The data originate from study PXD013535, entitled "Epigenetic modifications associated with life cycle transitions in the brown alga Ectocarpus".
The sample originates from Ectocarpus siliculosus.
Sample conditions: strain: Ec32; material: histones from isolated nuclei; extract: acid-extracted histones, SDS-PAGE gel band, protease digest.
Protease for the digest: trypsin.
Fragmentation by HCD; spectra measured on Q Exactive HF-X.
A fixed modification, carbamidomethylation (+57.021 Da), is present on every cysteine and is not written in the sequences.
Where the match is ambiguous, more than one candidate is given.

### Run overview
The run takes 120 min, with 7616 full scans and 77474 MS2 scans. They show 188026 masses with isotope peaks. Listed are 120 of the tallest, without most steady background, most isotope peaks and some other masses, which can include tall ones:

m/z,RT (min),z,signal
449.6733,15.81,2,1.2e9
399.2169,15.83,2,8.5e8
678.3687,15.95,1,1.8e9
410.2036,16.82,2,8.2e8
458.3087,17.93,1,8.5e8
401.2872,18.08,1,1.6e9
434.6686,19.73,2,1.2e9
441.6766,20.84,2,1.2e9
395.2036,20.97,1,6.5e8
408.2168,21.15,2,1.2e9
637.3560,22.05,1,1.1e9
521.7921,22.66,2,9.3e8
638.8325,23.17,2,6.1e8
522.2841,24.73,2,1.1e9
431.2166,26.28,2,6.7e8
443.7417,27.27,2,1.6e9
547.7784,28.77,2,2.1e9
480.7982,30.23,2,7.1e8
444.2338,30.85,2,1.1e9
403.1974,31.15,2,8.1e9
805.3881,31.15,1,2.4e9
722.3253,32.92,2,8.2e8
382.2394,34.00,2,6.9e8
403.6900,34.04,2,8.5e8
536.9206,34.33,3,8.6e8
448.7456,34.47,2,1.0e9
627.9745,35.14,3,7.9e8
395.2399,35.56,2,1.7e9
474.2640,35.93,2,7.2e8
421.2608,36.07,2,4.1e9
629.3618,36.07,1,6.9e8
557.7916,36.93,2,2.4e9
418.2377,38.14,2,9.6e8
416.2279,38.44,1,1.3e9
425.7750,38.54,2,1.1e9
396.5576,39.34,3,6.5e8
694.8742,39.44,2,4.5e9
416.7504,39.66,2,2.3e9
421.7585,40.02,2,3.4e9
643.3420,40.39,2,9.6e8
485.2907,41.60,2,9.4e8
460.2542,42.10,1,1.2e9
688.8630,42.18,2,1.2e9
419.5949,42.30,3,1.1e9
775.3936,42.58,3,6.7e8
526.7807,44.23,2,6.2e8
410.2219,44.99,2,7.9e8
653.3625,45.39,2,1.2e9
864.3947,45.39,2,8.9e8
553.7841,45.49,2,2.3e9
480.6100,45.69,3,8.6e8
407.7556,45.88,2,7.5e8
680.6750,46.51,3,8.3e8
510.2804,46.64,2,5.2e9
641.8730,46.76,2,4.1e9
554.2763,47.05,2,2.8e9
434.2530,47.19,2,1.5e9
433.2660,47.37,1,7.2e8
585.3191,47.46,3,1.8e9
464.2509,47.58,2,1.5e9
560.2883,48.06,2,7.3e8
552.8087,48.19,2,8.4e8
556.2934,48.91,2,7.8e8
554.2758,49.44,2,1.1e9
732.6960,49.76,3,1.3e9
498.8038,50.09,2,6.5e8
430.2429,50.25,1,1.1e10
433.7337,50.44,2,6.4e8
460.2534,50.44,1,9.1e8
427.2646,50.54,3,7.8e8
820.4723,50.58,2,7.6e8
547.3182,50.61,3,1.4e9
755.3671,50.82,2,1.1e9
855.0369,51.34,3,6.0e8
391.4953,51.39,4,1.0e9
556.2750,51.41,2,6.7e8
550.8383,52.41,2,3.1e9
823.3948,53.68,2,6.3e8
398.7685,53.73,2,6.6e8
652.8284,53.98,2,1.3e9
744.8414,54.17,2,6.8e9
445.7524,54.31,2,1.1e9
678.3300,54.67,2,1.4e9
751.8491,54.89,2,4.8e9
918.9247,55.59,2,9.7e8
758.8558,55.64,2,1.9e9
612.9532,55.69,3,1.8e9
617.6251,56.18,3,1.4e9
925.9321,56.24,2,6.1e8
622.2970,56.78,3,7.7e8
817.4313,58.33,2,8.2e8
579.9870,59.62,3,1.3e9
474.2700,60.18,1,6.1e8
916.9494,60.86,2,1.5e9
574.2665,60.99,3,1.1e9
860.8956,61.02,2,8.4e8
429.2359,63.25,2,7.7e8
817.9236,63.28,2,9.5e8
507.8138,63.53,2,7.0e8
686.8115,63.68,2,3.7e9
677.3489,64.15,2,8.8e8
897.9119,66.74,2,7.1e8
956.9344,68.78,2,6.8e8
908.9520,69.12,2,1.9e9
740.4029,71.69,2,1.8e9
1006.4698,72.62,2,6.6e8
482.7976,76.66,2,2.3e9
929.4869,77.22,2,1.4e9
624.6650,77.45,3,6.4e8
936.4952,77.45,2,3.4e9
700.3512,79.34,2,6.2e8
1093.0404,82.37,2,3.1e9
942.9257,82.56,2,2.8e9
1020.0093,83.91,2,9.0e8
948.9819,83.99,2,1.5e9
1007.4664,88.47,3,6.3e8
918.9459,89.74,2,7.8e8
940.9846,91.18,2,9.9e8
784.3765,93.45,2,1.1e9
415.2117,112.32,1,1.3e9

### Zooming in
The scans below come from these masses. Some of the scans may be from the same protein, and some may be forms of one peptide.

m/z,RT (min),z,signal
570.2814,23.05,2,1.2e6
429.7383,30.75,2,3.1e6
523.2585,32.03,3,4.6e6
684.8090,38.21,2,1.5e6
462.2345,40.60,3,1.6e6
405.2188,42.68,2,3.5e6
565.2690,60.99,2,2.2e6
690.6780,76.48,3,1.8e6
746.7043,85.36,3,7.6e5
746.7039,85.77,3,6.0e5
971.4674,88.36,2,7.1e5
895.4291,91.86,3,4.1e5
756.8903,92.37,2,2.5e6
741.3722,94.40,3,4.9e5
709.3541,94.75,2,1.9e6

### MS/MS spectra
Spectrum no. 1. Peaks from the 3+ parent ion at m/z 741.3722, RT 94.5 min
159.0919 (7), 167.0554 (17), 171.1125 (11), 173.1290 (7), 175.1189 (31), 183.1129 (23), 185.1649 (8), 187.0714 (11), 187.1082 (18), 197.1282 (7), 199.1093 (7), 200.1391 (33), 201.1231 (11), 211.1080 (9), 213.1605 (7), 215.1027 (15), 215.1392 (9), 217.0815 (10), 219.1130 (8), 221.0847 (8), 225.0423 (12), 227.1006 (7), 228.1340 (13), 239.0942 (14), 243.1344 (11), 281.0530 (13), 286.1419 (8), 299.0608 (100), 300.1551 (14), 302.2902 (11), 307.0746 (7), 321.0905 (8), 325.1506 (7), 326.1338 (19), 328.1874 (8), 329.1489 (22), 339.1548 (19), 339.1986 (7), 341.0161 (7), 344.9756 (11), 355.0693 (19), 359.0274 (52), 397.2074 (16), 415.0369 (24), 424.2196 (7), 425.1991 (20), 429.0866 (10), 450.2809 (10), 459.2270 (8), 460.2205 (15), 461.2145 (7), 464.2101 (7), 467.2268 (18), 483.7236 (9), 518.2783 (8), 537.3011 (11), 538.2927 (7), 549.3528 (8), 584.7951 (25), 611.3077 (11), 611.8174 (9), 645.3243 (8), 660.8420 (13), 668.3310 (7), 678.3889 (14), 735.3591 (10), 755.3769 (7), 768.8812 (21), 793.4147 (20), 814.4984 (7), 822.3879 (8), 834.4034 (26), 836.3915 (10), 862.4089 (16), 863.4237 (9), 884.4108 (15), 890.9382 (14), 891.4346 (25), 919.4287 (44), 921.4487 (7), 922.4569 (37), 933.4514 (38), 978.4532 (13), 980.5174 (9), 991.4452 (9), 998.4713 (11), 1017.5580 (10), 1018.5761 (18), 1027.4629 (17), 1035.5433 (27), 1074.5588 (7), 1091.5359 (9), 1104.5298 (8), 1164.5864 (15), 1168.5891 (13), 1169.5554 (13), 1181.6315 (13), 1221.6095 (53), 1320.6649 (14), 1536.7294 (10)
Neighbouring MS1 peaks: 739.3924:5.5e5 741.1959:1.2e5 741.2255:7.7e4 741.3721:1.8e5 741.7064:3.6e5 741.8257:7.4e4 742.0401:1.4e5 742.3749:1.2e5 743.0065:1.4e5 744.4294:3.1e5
Top hit: QVDVIMSEVGEIEDEVFKR
Assignment confidence: 99%
Fragment ions: y10 1221.6095; y7 922.4569; a2 200.1391; y1 175.1189; y8 1035.5433; y14++ 834.4034; y15++ isotope 891.4346; y13++ 768.8812; y6 793.4147; b4-NH3 425.1991; b3-NH3 326.1338; y6++ 397.2074; b8-H2O 884.4108; y9 1164.5864; y5 678.3889; y15++ 890.9382; y11 1320.6649; int. GEI 300.1551; b11-H2O 1169.5554; b2 228.1340; y11++ 660.8420; b5-H2O 537.3011; y10++ 611.3077; y13 1536.7294; y3 450.2809; precursor-H2O+++ 735.3591; b2-NH3 211.1080; y8++ 518.2783; int. DVI 328.1874; int. DVIM 459.2270; y4 549.3528; b3-H2O 325.1506; b5-NH3 538.2927; b4-H2O 424.2196; b6-H2O 668.3310; b7-H2O 755.3769

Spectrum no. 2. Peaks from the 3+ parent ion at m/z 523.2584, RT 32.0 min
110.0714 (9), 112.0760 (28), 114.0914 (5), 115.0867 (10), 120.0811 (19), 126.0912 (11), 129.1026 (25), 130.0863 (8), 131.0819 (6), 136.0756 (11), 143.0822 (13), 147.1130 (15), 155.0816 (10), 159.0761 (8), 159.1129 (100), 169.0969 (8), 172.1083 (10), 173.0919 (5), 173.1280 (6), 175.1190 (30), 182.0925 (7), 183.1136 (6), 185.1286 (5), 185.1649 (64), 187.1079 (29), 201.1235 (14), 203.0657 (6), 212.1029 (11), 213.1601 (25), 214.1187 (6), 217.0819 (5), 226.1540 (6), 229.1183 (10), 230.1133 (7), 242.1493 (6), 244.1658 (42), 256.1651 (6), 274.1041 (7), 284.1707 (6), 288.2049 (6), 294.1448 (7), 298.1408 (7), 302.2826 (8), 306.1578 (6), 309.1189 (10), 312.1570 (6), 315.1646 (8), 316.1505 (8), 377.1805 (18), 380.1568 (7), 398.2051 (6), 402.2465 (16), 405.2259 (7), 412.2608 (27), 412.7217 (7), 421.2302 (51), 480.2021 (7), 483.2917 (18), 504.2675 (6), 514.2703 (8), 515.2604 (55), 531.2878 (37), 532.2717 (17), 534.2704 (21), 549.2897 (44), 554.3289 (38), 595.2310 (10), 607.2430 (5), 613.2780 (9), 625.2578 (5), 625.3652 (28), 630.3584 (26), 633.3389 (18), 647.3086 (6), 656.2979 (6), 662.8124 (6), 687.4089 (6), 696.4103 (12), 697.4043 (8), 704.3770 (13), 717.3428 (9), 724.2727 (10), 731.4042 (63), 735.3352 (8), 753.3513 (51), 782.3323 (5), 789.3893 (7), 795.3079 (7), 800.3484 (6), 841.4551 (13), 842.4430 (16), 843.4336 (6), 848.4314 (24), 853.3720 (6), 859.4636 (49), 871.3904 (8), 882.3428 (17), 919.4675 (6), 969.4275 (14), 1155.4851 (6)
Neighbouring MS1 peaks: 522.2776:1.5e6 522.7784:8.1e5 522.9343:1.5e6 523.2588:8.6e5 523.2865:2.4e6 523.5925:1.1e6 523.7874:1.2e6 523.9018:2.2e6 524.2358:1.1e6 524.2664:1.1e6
Top hit: VILSDASEPGEGEHK
Assignment confidence: 90%
Fragment ions: a2 185.1649; y7 753.3513; b2 213.1601; y1-H2O 129.1026; y7++ 377.1805; y1 147.1130; y9 969.4275; imm. H 110.0714; y7-H2O 735.3352; y1-NH3 130.0863; y6 656.2979; y2 284.1707; y11 1155.4851
Probably co-isolated: SVQTVENIR [z=2] - y1 175.1190; b2 187.1079; y2 288.2049; b3 315.1646; y3 402.2465; y4 531.2878; y5 630.3584; y6 731.4042; y7 859.4636

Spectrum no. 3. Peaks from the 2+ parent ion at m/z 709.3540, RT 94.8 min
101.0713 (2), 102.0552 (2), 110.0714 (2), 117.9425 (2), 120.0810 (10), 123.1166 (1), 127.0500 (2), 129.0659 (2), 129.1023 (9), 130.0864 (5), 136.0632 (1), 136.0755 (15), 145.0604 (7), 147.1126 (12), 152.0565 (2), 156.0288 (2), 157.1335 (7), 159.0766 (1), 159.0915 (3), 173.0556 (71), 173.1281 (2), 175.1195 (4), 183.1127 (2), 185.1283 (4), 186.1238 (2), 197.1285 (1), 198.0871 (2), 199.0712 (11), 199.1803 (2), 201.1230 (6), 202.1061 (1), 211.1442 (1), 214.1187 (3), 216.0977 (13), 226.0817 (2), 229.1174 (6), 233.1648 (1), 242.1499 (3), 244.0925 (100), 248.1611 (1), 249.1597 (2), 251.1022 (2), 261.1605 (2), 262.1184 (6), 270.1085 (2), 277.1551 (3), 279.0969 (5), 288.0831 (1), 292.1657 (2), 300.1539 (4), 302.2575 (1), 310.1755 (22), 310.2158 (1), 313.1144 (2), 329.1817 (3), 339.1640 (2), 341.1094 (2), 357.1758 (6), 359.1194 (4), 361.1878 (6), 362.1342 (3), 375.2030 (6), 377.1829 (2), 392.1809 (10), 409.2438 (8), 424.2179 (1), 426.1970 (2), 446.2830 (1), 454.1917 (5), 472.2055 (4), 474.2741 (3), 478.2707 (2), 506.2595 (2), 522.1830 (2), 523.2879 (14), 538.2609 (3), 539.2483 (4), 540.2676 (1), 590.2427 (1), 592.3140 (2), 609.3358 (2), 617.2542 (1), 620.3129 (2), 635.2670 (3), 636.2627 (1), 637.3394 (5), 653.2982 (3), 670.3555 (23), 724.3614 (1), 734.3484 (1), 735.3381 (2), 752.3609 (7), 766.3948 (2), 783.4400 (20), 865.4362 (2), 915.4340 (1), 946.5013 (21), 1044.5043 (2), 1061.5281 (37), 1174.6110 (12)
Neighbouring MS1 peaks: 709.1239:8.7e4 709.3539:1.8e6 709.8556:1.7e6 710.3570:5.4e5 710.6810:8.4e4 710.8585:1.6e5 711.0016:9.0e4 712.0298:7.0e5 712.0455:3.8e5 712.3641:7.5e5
Top hit: DGALDYLFNVYK
Assignment confidence: 99%
Fragment ions: b3 244.0925; b2 173.0556; y8 1061.5281; y5 670.3555; y2 310.1755; y7 946.5013; y6 783.4400; imm. Y 136.0755; y4 523.2879; a3 216.0977; y1 147.1126; y9 1174.6110; int. LDY 392.1809; imm. F 120.0810; y1-H2O 129.1023; y3 409.2438; a2 145.0604; int. AL-CO 157.1335; int. LD 229.1174; b4 357.1758; int. LD-CO 201.1230; int. FN 262.1184; int. LFN 375.2030; int. FNV 361.1878; int. DY 279.0969; y1-NH3 130.0864; b5-H2O 454.1917; b5 472.2055; int. AL 185.1283; int. ALD 300.1539; int. DYLF 539.2483; int. LFNV 474.2741; a4 329.1817; int. YL 277.1551; b6 635.2670; int. GAL 242.1499; int. NV 214.1187; int. DY-CO 251.1022; int. YL-CO 249.1597; int. LF 261.1605; int. NV-CO 186.1238; y4-NH3 506.2595; y8-NH3 1044.5043; y2-H2O 292.1657; b4-H2O 339.1640; b3-H2O 226.0817; int. GA 129.0659; int. NVY 377.1829; int. GA-CO 101.0713; int. LF-CO 233.1648; b6-H2O 617.2542

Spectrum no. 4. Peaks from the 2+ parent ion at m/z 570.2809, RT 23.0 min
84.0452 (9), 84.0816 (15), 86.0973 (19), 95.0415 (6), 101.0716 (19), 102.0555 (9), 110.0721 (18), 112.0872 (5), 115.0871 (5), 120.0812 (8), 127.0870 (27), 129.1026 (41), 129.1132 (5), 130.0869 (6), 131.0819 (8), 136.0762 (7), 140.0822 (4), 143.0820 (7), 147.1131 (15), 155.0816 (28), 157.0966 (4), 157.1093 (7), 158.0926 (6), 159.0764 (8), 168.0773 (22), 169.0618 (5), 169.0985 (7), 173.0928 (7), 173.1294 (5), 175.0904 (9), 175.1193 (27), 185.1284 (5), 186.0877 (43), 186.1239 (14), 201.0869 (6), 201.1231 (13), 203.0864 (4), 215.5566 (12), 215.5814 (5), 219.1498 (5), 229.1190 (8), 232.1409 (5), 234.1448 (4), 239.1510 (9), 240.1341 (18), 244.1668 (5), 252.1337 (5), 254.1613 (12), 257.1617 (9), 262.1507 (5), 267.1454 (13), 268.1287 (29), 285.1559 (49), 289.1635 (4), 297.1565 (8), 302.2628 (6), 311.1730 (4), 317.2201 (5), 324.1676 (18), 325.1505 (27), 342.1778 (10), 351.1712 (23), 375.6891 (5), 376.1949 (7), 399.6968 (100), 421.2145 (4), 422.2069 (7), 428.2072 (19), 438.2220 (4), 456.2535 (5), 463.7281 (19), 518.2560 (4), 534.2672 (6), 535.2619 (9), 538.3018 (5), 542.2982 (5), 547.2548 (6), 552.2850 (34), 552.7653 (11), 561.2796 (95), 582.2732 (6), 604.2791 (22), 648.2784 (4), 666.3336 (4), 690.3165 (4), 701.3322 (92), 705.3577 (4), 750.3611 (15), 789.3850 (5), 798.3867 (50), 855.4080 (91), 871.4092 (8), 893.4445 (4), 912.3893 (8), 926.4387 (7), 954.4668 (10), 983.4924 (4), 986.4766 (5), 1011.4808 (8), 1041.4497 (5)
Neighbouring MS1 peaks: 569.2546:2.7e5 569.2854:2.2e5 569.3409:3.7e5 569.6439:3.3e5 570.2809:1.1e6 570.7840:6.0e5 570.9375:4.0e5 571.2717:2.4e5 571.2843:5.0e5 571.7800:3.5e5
Top hit: QGVGPPGGNSGGR
Assignment confidence: 99%
Fragment ions: y9++ 399.6968; precursor-H2O++ 561.2796; y8 701.3322; y10 855.4080; y9 798.3867; b3 285.1559; b2 186.0877; int. GV-CO 129.1026; b3-NH3 268.1287; int. GP 155.0816; y1 175.1193; int. GP-CO 127.0870; b4-NH3 325.1505; y8++ 351.1712; b2-H2O 168.0773; y7 604.2791; y10++ 428.2072; a1 101.0716; b4-H2O 324.1676; b3-H2O 267.1454; b4 342.1778; a3 257.1617; imm. Q-NH3 84.0452; y1-H2O 157.1093; y4 376.1949; b5-NH3 422.2069; a2 158.0926; y6 547.2548; y2 232.1409; imm. R 129.1132; imm. R-NH3 112.0872; int. GPP 252.1337; b2-NH3 169.0618; int. GV 157.0966; int. GVGP 311.1730; y3 289.1635

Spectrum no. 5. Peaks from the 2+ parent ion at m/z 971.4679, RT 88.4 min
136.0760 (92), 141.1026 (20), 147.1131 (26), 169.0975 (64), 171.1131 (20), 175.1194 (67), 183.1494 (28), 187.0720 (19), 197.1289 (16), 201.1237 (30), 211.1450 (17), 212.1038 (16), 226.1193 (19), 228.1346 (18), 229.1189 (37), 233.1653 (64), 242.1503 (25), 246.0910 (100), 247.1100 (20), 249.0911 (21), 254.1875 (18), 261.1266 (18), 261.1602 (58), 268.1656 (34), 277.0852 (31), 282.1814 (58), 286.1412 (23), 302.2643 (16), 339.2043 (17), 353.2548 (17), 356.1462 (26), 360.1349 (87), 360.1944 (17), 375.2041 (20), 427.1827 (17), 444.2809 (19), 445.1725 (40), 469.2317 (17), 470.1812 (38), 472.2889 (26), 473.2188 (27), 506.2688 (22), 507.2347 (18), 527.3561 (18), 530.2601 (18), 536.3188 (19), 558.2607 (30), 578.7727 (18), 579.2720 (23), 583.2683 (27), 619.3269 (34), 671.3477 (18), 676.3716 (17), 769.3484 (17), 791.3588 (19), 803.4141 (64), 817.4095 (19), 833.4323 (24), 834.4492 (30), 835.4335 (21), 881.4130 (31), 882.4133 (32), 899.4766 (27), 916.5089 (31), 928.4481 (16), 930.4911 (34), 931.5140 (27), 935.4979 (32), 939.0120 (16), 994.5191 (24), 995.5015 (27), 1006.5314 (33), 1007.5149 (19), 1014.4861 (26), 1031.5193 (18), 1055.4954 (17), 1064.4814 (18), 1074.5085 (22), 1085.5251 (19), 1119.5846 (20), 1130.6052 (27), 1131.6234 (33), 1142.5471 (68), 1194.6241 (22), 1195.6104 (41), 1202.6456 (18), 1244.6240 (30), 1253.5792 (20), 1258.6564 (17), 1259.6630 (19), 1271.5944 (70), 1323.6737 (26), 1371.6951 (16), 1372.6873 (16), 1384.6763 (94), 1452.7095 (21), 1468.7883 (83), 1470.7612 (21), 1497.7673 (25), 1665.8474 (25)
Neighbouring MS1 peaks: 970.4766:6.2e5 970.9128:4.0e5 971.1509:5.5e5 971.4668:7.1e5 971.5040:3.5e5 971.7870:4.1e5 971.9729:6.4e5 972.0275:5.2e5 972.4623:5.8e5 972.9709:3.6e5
Top hit: M(ox)EPAIIEGADFTDTFLR
Assignment confidence: 99%
Fragment ions: y12 1384.6763; y11 1271.5944; y10 1142.5471; y1 175.1194; int. PAI 282.1814; b4 445.1725; b2 277.0852; b5 558.2607; y7 899.4766; y8 1014.4861; y13 1497.7673; y15 1665.8474; y15++ 833.4323; a2 249.0911; y11-H2O 1253.5792; y9 1085.5251; y4 536.3188; b6 671.3477; b9 928.4481

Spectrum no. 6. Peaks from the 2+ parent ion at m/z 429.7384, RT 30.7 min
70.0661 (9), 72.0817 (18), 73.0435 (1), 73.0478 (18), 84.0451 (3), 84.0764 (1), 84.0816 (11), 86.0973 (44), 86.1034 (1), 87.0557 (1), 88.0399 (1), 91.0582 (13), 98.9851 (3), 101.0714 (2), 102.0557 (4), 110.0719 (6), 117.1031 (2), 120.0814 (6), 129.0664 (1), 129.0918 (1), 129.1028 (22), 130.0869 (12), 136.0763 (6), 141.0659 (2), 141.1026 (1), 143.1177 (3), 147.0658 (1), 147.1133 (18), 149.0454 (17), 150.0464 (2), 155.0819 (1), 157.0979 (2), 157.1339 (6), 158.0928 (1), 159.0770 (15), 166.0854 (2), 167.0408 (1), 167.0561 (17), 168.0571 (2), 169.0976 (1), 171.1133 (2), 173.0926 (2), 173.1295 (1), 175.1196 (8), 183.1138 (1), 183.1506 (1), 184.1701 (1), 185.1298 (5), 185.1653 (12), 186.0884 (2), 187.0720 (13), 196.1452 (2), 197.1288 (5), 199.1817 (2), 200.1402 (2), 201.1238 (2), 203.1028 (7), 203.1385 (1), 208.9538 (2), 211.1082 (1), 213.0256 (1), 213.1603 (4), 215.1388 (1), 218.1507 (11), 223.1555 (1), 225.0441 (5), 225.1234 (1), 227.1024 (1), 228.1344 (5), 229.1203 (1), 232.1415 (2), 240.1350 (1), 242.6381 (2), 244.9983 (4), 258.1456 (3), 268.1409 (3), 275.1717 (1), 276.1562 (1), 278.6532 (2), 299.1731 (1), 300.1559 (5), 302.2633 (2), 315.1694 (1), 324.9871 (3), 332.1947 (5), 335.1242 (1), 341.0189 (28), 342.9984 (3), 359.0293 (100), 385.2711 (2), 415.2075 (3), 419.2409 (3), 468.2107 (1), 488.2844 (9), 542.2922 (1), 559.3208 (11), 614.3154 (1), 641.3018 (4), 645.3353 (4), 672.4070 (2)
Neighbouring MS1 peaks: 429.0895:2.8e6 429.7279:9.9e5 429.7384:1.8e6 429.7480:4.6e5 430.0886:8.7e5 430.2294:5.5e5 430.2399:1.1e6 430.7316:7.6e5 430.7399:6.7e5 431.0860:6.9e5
Top hit: DALAGVGQK
Assignment confidence: 90%
Fragment ions: imm. L/I 86.0973; y1-H2O 129.1028; imm. V 72.0817; y1 147.1133; a2 159.0770; b2 187.0720; y1-NH3 130.0869; y6 559.3208; imm. K-NH3 84.0816; y5 488.2844; b3 300.1559; int. AGV 228.1344; y3 332.1947; y2-NH3 258.1456; imm. Q-NH3 84.0451; y7 672.4070; imm. Q 101.0714; a1 88.0399; y2 275.1717; y3-NH3 315.1694; y6-NH3 542.2922

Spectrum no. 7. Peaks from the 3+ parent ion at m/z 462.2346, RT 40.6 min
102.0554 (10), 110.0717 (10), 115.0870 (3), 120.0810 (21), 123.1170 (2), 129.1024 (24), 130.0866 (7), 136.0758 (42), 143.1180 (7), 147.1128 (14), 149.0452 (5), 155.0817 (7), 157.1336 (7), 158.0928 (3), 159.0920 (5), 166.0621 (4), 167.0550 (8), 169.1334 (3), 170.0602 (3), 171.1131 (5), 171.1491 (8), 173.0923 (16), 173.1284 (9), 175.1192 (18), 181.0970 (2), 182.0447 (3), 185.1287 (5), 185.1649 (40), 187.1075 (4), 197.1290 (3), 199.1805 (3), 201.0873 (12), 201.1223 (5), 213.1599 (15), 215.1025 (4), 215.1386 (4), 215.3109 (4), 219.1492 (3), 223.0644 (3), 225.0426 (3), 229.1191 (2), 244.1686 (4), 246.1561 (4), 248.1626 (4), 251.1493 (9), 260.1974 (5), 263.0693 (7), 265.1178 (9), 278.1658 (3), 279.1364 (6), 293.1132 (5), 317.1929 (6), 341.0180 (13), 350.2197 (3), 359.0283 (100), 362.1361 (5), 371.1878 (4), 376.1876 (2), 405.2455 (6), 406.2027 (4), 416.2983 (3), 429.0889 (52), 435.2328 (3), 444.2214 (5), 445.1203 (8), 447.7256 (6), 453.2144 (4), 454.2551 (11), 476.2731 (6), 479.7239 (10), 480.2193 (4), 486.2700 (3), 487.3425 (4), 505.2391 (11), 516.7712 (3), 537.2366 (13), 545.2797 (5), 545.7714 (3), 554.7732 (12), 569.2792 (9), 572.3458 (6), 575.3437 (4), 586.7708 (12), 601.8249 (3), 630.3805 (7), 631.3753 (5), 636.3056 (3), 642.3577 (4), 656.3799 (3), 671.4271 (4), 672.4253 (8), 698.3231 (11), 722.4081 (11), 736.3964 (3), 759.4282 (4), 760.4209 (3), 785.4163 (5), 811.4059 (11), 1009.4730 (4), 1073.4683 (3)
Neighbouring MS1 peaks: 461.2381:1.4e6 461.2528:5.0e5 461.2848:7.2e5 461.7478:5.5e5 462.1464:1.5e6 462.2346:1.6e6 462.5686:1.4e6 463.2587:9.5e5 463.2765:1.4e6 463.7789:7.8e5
Top hit: IVVDM(ox)LEDHAAR
Assignment confidence: 99%
Fragment ions: a2 185.1649; y1 175.1192; b2 213.1599; y9++ 537.2366; y10-CH4SO++ 554.7732; y10++ 586.7708; y6 698.3231; y7 811.4059; y4 454.2551; y9-CH4SO++ 505.2391; imm. H 110.0717; imm. E 102.0554; y8++ 479.7239; y5 569.2792; y8-CH4SO++ 447.7256; y3 317.1929; int. VDM(ox) 362.1361; y2 246.1561; y9-CH4SO 1009.4730; y7++ 406.2027; y9 1073.4683; y1-NH3 158.0928; y11++ 636.3056

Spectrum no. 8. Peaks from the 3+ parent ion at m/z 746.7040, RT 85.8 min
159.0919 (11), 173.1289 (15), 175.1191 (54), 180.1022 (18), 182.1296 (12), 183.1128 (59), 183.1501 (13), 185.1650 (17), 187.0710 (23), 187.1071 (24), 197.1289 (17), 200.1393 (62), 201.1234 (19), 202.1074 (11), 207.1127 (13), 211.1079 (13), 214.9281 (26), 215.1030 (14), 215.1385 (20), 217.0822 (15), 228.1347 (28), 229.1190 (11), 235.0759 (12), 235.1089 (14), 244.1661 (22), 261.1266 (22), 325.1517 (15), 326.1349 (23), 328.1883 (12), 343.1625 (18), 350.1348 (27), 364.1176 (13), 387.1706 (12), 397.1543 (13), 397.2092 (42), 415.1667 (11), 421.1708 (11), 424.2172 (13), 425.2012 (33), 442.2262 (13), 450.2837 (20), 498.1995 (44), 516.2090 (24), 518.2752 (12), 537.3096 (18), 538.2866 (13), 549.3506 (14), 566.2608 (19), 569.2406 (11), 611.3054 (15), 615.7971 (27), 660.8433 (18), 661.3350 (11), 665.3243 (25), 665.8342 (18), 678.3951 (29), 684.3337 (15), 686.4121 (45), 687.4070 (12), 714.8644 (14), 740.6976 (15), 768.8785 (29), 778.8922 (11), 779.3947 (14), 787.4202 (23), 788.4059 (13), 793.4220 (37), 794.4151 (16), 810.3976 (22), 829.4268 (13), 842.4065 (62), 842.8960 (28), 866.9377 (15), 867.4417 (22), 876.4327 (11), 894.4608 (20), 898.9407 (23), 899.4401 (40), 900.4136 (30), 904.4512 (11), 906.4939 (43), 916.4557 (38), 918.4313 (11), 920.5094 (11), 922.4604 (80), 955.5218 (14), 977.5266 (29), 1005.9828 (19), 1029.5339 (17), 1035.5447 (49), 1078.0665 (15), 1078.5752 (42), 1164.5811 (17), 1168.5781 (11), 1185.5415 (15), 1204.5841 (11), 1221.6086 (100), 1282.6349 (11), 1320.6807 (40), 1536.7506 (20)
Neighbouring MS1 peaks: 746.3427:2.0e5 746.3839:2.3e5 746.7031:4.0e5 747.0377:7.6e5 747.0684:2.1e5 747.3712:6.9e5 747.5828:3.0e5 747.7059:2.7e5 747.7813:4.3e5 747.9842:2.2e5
Compared with scan 1, this peptide measures about 16.00 Da heavier. Recurring here: scan 1's y8++, y9, y10, y10++, y11, y11++, y13 and y13++. Shifted by that mass, divided by the ion's charge: scan 1's y14++ to 842.4065, y15++ to 898.9407.
Top hit: QVDVIM(ox)SEVGEIEDEVFKR
Assignment confidence: 99%
Fragment ions: y10 1221.6086; y7 922.4604; y14++ 842.4065; a2 200.1393; y1 175.1191; y8 1035.5447; y6++ 397.2092; y11 1320.6807; y15++ isotope 899.4401; y6 793.4220; b4-NH3 425.2012; b8-H2O 900.4136; y5 678.3951; y13++ 768.8785; b2 228.1347; int. VD-CO 187.1071; int. GE 187.0710; y15++ 898.9407; b3-NH3 326.1349; int. IM(ox) 261.1266; y15-CH4SO++ isotope 867.4417; y14-CH4SO++ 810.3976; y3 450.2837; y13 1536.7506; int. EV-CO 201.1234; y17++ 1005.9828; y11++ 660.8433; b5-H2O 537.3096; b3 343.1625; y9 1164.5811; b3-H2O 325.1517; precursor-H2O+++ 740.6976; y15-CH4SO++ 866.9377; y10++ 611.3054; int. SE 217.0822; b6-H2O 684.3337; b11-H2O 1185.5415; y4 549.3506; int. VD 215.1030; b2-NH3 211.1079; int. M(ox)SE 364.1176; b4 442.2262; b5-NH3 538.2866; b4-H2O 424.2172; int. M(ox)S 235.0759; y8++ 518.2752; int. DVI 328.1883; y10-NH3 1204.5841; y7-H2O 904.4512; b8 918.4313; int. EV 229.1190

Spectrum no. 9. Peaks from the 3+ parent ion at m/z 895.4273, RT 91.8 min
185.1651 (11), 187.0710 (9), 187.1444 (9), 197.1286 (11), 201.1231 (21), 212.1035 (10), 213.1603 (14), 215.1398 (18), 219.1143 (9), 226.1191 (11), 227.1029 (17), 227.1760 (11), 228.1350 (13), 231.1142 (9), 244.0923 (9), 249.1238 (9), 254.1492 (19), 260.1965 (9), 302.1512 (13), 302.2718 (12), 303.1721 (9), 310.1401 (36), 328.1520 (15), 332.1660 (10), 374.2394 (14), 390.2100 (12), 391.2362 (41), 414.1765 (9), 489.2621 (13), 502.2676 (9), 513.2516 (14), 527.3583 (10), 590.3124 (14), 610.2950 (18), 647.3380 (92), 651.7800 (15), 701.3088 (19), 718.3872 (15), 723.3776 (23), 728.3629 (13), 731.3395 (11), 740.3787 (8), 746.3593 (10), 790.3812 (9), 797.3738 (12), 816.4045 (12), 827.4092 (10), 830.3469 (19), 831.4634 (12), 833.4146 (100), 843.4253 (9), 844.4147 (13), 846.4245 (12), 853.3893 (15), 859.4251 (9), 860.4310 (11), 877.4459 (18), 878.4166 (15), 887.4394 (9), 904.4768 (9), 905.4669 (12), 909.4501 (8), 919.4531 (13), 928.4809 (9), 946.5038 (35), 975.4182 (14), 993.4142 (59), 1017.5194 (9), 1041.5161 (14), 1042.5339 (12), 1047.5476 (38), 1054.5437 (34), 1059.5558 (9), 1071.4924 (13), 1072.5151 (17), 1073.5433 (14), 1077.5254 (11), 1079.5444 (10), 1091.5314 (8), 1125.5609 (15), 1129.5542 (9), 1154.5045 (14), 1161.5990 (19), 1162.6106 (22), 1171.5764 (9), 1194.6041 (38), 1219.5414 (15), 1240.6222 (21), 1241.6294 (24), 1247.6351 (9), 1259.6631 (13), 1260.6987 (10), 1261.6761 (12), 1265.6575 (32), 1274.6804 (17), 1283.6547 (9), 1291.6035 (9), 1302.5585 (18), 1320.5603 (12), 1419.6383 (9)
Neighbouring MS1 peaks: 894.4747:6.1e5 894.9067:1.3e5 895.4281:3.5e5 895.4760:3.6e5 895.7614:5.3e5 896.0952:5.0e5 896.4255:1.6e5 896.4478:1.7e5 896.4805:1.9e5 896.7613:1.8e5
Top hit: LSAEQDGEYPETVAFTLWGTDNIK
Assignment confidence: 99%
Fragment ions: y7 833.4146; y6 647.3380; b9 993.4142; y9 1047.5476; y10 1194.6041; int. PET-H2O 310.1401; y8 946.5038; y11 1265.6575; b2 201.1231; b8 830.3469; b3-H2O 254.1492; b7 701.3088; b12-H2O 1302.5585; int. PET 328.1520; y5 590.3124; y3 374.2394; b9-H2O 975.4182; y16-NH3++ 919.4531; y4 489.2621; y15++ 846.4245; b12 1320.5603; y11-H2O 1247.6351; y2 260.1965; y8-H2O 928.4809; b13 1419.6383

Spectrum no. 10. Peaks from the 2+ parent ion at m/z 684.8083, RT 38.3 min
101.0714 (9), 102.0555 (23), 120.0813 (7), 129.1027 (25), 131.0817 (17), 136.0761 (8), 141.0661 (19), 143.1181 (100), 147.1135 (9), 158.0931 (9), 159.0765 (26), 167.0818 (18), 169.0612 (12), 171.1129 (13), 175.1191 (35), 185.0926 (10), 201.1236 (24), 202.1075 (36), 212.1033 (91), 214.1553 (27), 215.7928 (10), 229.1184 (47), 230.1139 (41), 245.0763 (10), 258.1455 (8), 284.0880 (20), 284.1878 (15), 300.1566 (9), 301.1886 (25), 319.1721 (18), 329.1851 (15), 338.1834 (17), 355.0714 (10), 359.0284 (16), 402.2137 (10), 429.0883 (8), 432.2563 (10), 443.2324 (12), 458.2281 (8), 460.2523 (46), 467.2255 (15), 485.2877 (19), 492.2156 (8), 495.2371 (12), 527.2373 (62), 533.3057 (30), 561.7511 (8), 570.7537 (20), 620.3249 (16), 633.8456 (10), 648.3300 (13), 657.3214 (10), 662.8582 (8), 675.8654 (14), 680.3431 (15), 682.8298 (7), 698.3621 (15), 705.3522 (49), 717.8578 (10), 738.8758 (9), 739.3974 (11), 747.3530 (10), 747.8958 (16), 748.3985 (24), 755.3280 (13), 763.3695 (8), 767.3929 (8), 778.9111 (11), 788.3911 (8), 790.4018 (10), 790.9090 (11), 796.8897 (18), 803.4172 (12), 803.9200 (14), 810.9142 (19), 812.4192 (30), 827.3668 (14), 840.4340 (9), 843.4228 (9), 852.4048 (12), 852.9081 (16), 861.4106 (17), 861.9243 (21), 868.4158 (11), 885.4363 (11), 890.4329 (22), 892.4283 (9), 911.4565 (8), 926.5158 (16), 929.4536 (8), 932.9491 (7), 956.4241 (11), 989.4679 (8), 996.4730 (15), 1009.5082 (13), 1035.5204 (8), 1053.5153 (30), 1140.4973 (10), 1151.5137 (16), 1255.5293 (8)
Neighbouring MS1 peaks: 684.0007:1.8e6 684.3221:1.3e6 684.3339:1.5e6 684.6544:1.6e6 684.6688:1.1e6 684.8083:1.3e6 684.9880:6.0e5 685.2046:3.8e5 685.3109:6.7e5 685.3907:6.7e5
Top hit: IDSPEM(ox)NVEYR
Assignment confidence: 99%
Fragment ions: y8++ 527.2373; b2 229.1184; y1 175.1191; a2 201.1236; imm. E 102.0555; y9++ 570.7537; y2 338.1834; y5 680.3431; y3 467.2255; y6 827.3668; y8-CH4SO++ 495.2371; y7 956.4241; y9 1140.4973; y1-NH3 158.0931; y8-CH4SO 989.4679; imm. Y 136.0761; y9-H2O++ 561.7511; y10 1255.5293; y6-CH4SO 763.3695

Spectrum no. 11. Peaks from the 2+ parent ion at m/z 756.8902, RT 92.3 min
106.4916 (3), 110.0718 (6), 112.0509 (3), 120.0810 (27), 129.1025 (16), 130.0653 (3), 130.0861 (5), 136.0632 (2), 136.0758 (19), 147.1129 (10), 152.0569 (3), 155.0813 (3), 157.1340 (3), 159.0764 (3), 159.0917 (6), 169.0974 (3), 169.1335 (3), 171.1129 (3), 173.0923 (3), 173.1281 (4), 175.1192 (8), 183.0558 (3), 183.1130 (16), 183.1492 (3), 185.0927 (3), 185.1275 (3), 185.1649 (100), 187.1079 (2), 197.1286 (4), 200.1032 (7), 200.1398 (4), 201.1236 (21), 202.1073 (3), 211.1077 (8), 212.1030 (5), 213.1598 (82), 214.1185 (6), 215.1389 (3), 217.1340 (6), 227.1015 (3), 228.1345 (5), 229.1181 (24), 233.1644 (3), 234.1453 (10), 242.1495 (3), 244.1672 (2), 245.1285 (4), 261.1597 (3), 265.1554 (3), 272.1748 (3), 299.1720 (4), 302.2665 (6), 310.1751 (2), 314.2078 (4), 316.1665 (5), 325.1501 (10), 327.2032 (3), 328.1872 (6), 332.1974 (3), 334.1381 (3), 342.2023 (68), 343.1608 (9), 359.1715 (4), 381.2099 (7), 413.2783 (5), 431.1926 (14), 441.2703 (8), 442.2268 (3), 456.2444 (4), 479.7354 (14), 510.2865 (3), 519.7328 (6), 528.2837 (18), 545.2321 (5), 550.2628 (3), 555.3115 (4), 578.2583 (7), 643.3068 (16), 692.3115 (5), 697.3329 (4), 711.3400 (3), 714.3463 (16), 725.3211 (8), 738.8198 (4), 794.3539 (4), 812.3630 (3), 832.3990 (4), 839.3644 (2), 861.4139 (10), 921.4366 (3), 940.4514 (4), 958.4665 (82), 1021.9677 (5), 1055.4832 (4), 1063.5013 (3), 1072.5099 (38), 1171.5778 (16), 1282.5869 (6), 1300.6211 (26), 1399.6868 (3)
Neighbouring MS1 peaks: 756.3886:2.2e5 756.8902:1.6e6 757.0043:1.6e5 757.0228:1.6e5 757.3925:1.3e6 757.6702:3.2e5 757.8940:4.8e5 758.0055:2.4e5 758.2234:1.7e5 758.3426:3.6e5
Top hit: IVEVNPFADFFSK
Assignment confidence: 99%
Fragment ions: a2 185.1649; b2 213.1598; y8 958.4665; b3 342.2023; y9 1072.5099; imm. F 120.0810; y11 1300.6211; int. VE 229.1181; int. VE-CO 201.1236; y4 528.2837; y5 643.3068; y1-H2O 129.1025; y10 1171.5778; y6 714.3463; int. PFAD 431.1926; y8++ 479.7354; y1 147.1129; y7 861.4139; y2 234.1453; int. EVN-H2O 325.1501; int. EVN 343.1608; int. VE-H2O 211.1077; b4 441.2703; int. PFADF 578.2583; y3 381.2099; int. VEV 328.1872; int. VN 214.1185; int. PF-CO 217.1340; a4 413.2783; int. PFA 316.1665; y1-NH3 130.0861; int. NP 212.1030; y9-NH3 1055.4832; b5 555.3115; int. PF 245.1285; a3 314.2078; y8-H2O 940.4514; int. NPF 359.1715; int. VEVN 442.2268; int. FAD 334.1381; y12 1399.6868; int. VEV-H2O 310.1751

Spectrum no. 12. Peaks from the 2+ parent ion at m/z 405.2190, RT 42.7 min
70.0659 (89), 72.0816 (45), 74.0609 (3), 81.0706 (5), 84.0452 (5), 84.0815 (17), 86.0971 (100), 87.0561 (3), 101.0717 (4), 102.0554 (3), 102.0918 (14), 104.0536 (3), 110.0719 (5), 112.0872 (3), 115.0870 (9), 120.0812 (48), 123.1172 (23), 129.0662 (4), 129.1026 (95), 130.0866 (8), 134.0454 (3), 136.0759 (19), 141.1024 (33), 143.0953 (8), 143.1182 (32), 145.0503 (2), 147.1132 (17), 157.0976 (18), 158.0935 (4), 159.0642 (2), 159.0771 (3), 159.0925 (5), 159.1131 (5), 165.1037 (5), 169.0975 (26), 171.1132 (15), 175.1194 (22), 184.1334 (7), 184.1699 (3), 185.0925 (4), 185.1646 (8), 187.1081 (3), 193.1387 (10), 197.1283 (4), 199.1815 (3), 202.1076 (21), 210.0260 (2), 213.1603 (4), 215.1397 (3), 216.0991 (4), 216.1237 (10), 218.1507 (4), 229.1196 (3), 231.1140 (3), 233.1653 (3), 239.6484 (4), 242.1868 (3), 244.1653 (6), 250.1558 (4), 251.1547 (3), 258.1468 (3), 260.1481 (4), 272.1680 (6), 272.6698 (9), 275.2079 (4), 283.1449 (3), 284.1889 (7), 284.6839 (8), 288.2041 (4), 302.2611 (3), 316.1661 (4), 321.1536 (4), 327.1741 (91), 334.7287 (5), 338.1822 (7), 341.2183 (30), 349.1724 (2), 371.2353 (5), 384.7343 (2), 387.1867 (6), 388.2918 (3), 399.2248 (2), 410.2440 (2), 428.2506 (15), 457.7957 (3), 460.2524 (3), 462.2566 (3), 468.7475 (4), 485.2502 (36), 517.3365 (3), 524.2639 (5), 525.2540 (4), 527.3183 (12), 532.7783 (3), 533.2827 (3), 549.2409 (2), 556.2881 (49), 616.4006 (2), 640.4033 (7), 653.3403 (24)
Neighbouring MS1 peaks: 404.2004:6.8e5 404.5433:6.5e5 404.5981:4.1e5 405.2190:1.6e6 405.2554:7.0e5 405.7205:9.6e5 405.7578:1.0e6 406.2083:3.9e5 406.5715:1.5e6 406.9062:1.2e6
Top hit: GVPAFYR
Assignment confidence: 95%
Fragment ions: a2 129.1026; y5++ 327.1741; imm. P 70.0659; y4 556.2881; imm. F 120.0812; imm. V 72.0816; y3 485.2502; int. PA-CO 141.1024; int. PA 169.0975; y5 653.3403; y1 175.1194; imm. Y 136.0759; b2 157.0976; y2 338.1822; y2-NH3 321.1536; int. VP 197.1283; y1-NH3 158.0935; int. PAF 316.1661; imm. R-NH3 112.0872

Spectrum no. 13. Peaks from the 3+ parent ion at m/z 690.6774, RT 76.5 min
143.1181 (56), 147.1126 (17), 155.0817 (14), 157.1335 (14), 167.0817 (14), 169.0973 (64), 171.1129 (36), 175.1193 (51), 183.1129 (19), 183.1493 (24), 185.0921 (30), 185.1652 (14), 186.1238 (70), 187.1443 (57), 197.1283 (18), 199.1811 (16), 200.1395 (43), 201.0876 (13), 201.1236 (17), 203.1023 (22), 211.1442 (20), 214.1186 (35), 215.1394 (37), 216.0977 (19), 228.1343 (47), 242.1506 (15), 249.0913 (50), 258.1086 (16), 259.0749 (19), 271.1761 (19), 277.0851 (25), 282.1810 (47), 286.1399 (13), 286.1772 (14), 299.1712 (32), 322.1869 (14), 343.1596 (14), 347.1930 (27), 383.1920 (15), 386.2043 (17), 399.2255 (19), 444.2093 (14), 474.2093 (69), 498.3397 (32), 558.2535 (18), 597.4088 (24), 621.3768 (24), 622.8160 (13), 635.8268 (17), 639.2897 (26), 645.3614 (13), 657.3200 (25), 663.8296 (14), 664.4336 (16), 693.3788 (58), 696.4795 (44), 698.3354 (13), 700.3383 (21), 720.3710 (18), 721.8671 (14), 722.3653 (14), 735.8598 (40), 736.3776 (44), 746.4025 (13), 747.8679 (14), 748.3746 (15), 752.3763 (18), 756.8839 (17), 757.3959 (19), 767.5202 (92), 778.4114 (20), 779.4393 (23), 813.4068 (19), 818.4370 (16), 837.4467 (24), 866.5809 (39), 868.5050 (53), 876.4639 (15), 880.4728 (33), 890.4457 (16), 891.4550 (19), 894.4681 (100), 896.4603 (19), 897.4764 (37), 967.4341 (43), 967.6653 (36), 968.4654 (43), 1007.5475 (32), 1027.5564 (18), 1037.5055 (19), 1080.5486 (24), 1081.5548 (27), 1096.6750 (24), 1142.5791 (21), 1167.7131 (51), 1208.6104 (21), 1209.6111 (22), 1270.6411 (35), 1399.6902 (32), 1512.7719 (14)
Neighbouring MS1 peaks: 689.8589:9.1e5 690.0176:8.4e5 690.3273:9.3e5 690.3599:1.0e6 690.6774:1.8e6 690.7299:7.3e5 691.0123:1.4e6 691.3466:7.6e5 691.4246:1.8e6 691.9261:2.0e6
Against scan 5, the neutral mass is about 128.09 Da heavier. Shared peaks include scan 5's b2 and b5. Moved by the same mass: that scan's y7 to 1027.5564 (y8 here), y8 to 1142.5791 (y9 here), y10 to 1270.6411 (y11 here), y11 to 1399.6902 (y12 here), y12 to 1512.7719 (y13 here).
Top hit: M(ox)EPAIIEGADFTDTFLRK
Assignment confidence: 99%
Fragment ions: a2 249.0913; y3-NH3++ 200.1395; y16++ 897.4764; y11 1270.6411; y7 880.4728; y12 1399.6902; b2 277.0851; y6 779.4393; y9 1142.5791; y12++ 700.3383; b2-H2O 259.0749; b5 558.2535; y8 1027.5564; y1 147.1126; y13++ 756.8839; y11++ 635.8268; y13-NH3++ 748.3746; y13 1512.7719
Probably co-isolated: TIAETVAVVPILR [z=2] - y1 175.1193; b2 215.1394; b3 286.1772; y4 498.3397; y5 597.4088; y6 696.4795; y8 866.5809; y10 1096.6750; y11 1167.7131

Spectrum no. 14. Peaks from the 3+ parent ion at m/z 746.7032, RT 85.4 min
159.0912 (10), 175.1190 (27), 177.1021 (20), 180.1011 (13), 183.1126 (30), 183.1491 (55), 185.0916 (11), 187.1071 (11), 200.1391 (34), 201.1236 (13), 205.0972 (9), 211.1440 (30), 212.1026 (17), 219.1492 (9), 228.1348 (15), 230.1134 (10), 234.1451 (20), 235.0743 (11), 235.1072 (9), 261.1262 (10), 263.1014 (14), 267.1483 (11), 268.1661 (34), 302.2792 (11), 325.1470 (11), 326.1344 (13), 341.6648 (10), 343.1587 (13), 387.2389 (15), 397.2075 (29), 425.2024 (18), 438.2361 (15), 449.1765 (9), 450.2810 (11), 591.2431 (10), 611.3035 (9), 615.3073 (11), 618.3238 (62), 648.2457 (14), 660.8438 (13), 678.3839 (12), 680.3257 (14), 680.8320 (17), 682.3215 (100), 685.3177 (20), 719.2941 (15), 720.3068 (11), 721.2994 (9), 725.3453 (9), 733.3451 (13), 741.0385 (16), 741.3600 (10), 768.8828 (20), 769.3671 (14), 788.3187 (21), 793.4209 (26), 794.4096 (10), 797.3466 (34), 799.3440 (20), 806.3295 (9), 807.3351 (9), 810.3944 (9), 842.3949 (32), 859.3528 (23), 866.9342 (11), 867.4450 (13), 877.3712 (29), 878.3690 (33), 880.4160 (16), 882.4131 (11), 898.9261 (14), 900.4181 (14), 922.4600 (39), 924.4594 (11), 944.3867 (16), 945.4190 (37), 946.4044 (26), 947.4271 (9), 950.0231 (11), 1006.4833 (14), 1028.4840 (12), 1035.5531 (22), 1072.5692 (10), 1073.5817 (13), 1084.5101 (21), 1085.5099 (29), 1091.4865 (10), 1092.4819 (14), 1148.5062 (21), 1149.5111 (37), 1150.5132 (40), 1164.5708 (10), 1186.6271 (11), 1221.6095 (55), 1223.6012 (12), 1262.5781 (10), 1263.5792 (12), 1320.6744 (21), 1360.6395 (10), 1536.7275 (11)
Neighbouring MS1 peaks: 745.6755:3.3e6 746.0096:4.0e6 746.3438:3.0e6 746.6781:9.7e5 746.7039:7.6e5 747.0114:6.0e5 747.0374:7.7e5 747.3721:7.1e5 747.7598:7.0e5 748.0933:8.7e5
Same precursor as scan 8 and at about the same time. The peaks in common include that scan's y10, y10++, y11, y11++, y13, y13++, y14++ and y15++.
Top hit: QVDVIM(ox)SEVGEIEDEVFKR
Assignment confidence: 99%
Fragment ions: y10 1221.6095; y7 922.4600; a2 200.1391; y14++ 842.3949; y6++ 397.2075; y1 175.1190; y6 793.4209; y8 1035.5531; y11 1320.6744; b6-NH3 685.3177; y13++ 768.8828; b4-NH3 425.2024; precursor-NH3+++ 741.0385; b2 228.1348; b8-H2O 900.4181; y15++ 898.9261; y11++ 660.8438; b3-NH3 326.1344; b3 343.1587; y5 678.3839; y13 1536.7275; y15-CH4SO++ 866.9342; b3-H2O 325.1470; y3 450.2810; y9 1164.5708; y10++ 611.3035; y14-CH4SO++ 810.3944

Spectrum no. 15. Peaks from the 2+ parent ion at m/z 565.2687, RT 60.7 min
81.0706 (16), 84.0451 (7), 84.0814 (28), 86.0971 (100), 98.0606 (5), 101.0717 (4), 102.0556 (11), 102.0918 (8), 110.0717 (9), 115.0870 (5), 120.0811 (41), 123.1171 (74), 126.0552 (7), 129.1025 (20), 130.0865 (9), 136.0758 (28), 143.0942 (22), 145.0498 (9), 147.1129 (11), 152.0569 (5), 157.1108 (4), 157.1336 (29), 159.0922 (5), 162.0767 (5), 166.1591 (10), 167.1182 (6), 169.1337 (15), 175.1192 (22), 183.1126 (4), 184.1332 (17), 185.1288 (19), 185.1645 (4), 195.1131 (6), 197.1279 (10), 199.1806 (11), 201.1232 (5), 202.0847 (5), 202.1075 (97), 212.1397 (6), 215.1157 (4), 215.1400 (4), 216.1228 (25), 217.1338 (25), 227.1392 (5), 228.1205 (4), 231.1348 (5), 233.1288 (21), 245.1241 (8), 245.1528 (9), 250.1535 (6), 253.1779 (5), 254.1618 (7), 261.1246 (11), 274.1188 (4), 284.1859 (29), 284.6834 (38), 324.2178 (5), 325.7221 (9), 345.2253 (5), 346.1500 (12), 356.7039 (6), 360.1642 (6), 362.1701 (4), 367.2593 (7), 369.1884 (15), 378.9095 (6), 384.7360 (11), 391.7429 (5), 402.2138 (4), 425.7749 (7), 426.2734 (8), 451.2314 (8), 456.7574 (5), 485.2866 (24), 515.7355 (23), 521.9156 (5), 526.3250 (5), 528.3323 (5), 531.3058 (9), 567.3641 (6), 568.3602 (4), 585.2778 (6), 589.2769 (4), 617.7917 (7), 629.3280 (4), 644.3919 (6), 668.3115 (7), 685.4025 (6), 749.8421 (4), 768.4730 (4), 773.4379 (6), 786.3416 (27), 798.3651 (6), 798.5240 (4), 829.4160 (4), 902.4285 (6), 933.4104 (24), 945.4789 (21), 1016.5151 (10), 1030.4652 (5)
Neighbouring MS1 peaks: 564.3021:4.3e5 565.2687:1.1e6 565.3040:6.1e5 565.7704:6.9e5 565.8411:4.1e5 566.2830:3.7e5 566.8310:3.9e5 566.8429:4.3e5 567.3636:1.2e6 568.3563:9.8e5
Top hit: VPFGYDFER
Assignment confidence: 99%
Fragment ions: imm. F 120.0811; imm. Y 136.0758; y6 786.3416; y7 933.4104; y8++ 515.7355; y1 175.1192; a2 169.1337; imm. E 102.0556; b2 197.1279; y3 451.2314; imm. E-H2O 84.0451; y8 1030.4652

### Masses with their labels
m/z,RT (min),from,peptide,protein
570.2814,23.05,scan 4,QGVGPPGGNSGGR,5'-3' exoribonuclease (D7G4F2)
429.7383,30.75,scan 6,DALAGVGQK,5'-3' exoribonuclease (D7G4F2)
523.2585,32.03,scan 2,VILSDASEPGEGEHK,5'-3' exoribonuclease (D7G4F2)
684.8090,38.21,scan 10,IDSPEM(ox)NVEYR,CHLH1
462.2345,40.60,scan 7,IVVDM(ox)LEDHAAR,5'-3' exoribonuclease (D7G4F2)
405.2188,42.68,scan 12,GVPAFYR,5'-3' exoribonuclease (D7G4F2)
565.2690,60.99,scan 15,VPFGYDFER,5'-3' exoribonuclease (D7G4F2)
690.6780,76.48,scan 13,M(ox)EPAIIEGADFTDTFLRK,"Thylakoid lumenal 15 kDa protein, chloroplast (p15) (D7G7U8)"
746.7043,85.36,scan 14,QVDVIM(ox)SEVGEIEDEVFKR,5'-3' exoribonuclease (D7G4F2)
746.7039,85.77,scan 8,QVDVIM(ox)SEVGEIEDEVFKR,5'-3' exoribonuclease (D7G4F2)
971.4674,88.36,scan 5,M(ox)EPAIIEGADFTDTFLR,"Thylakoid lumenal 15 kDa protein, chloroplast (p15) (D7G7U8)"
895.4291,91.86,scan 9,LSAEQDGEYPETVAFTLWGTDNIK,CHLH1
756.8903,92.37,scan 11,IVEVNPFADFFSK,CHLH1
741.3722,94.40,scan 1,QVDVIMSEVGEIEDEVFKR,5'-3' exoribonuclease (D7G4F2)
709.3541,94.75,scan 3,DGALDYLFNVYK,5'-3' exoribonuclease (D7G4F2)

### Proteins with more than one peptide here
- Scans 1, 2, 3, 4, 6, 7, 8, 12, 14 and 15: 8 peptides of 5'-3' exoribonuclease (Esi_0561_0009, D7G4F2). These scans cover residues 2-8, 17-28, 192-206, 276-284, 328-336, 363-374, 395-413 and 449-461 of its 708 residues.
- Scans 5 and 13: 2 peptides of Thylakoid lumenal 15 kDa protein, chloroplast (p15) (Esi_0085_0095, D7G7U8). These scans cover residues 198-215 of its 245 residues.
- Scans 9, 10 and 11: 3 peptides of magnesium chelatase (CHLH1, D7FW04). These scans cover residues 605-615, 946-958 and 1065-1088 of its 1427 residues.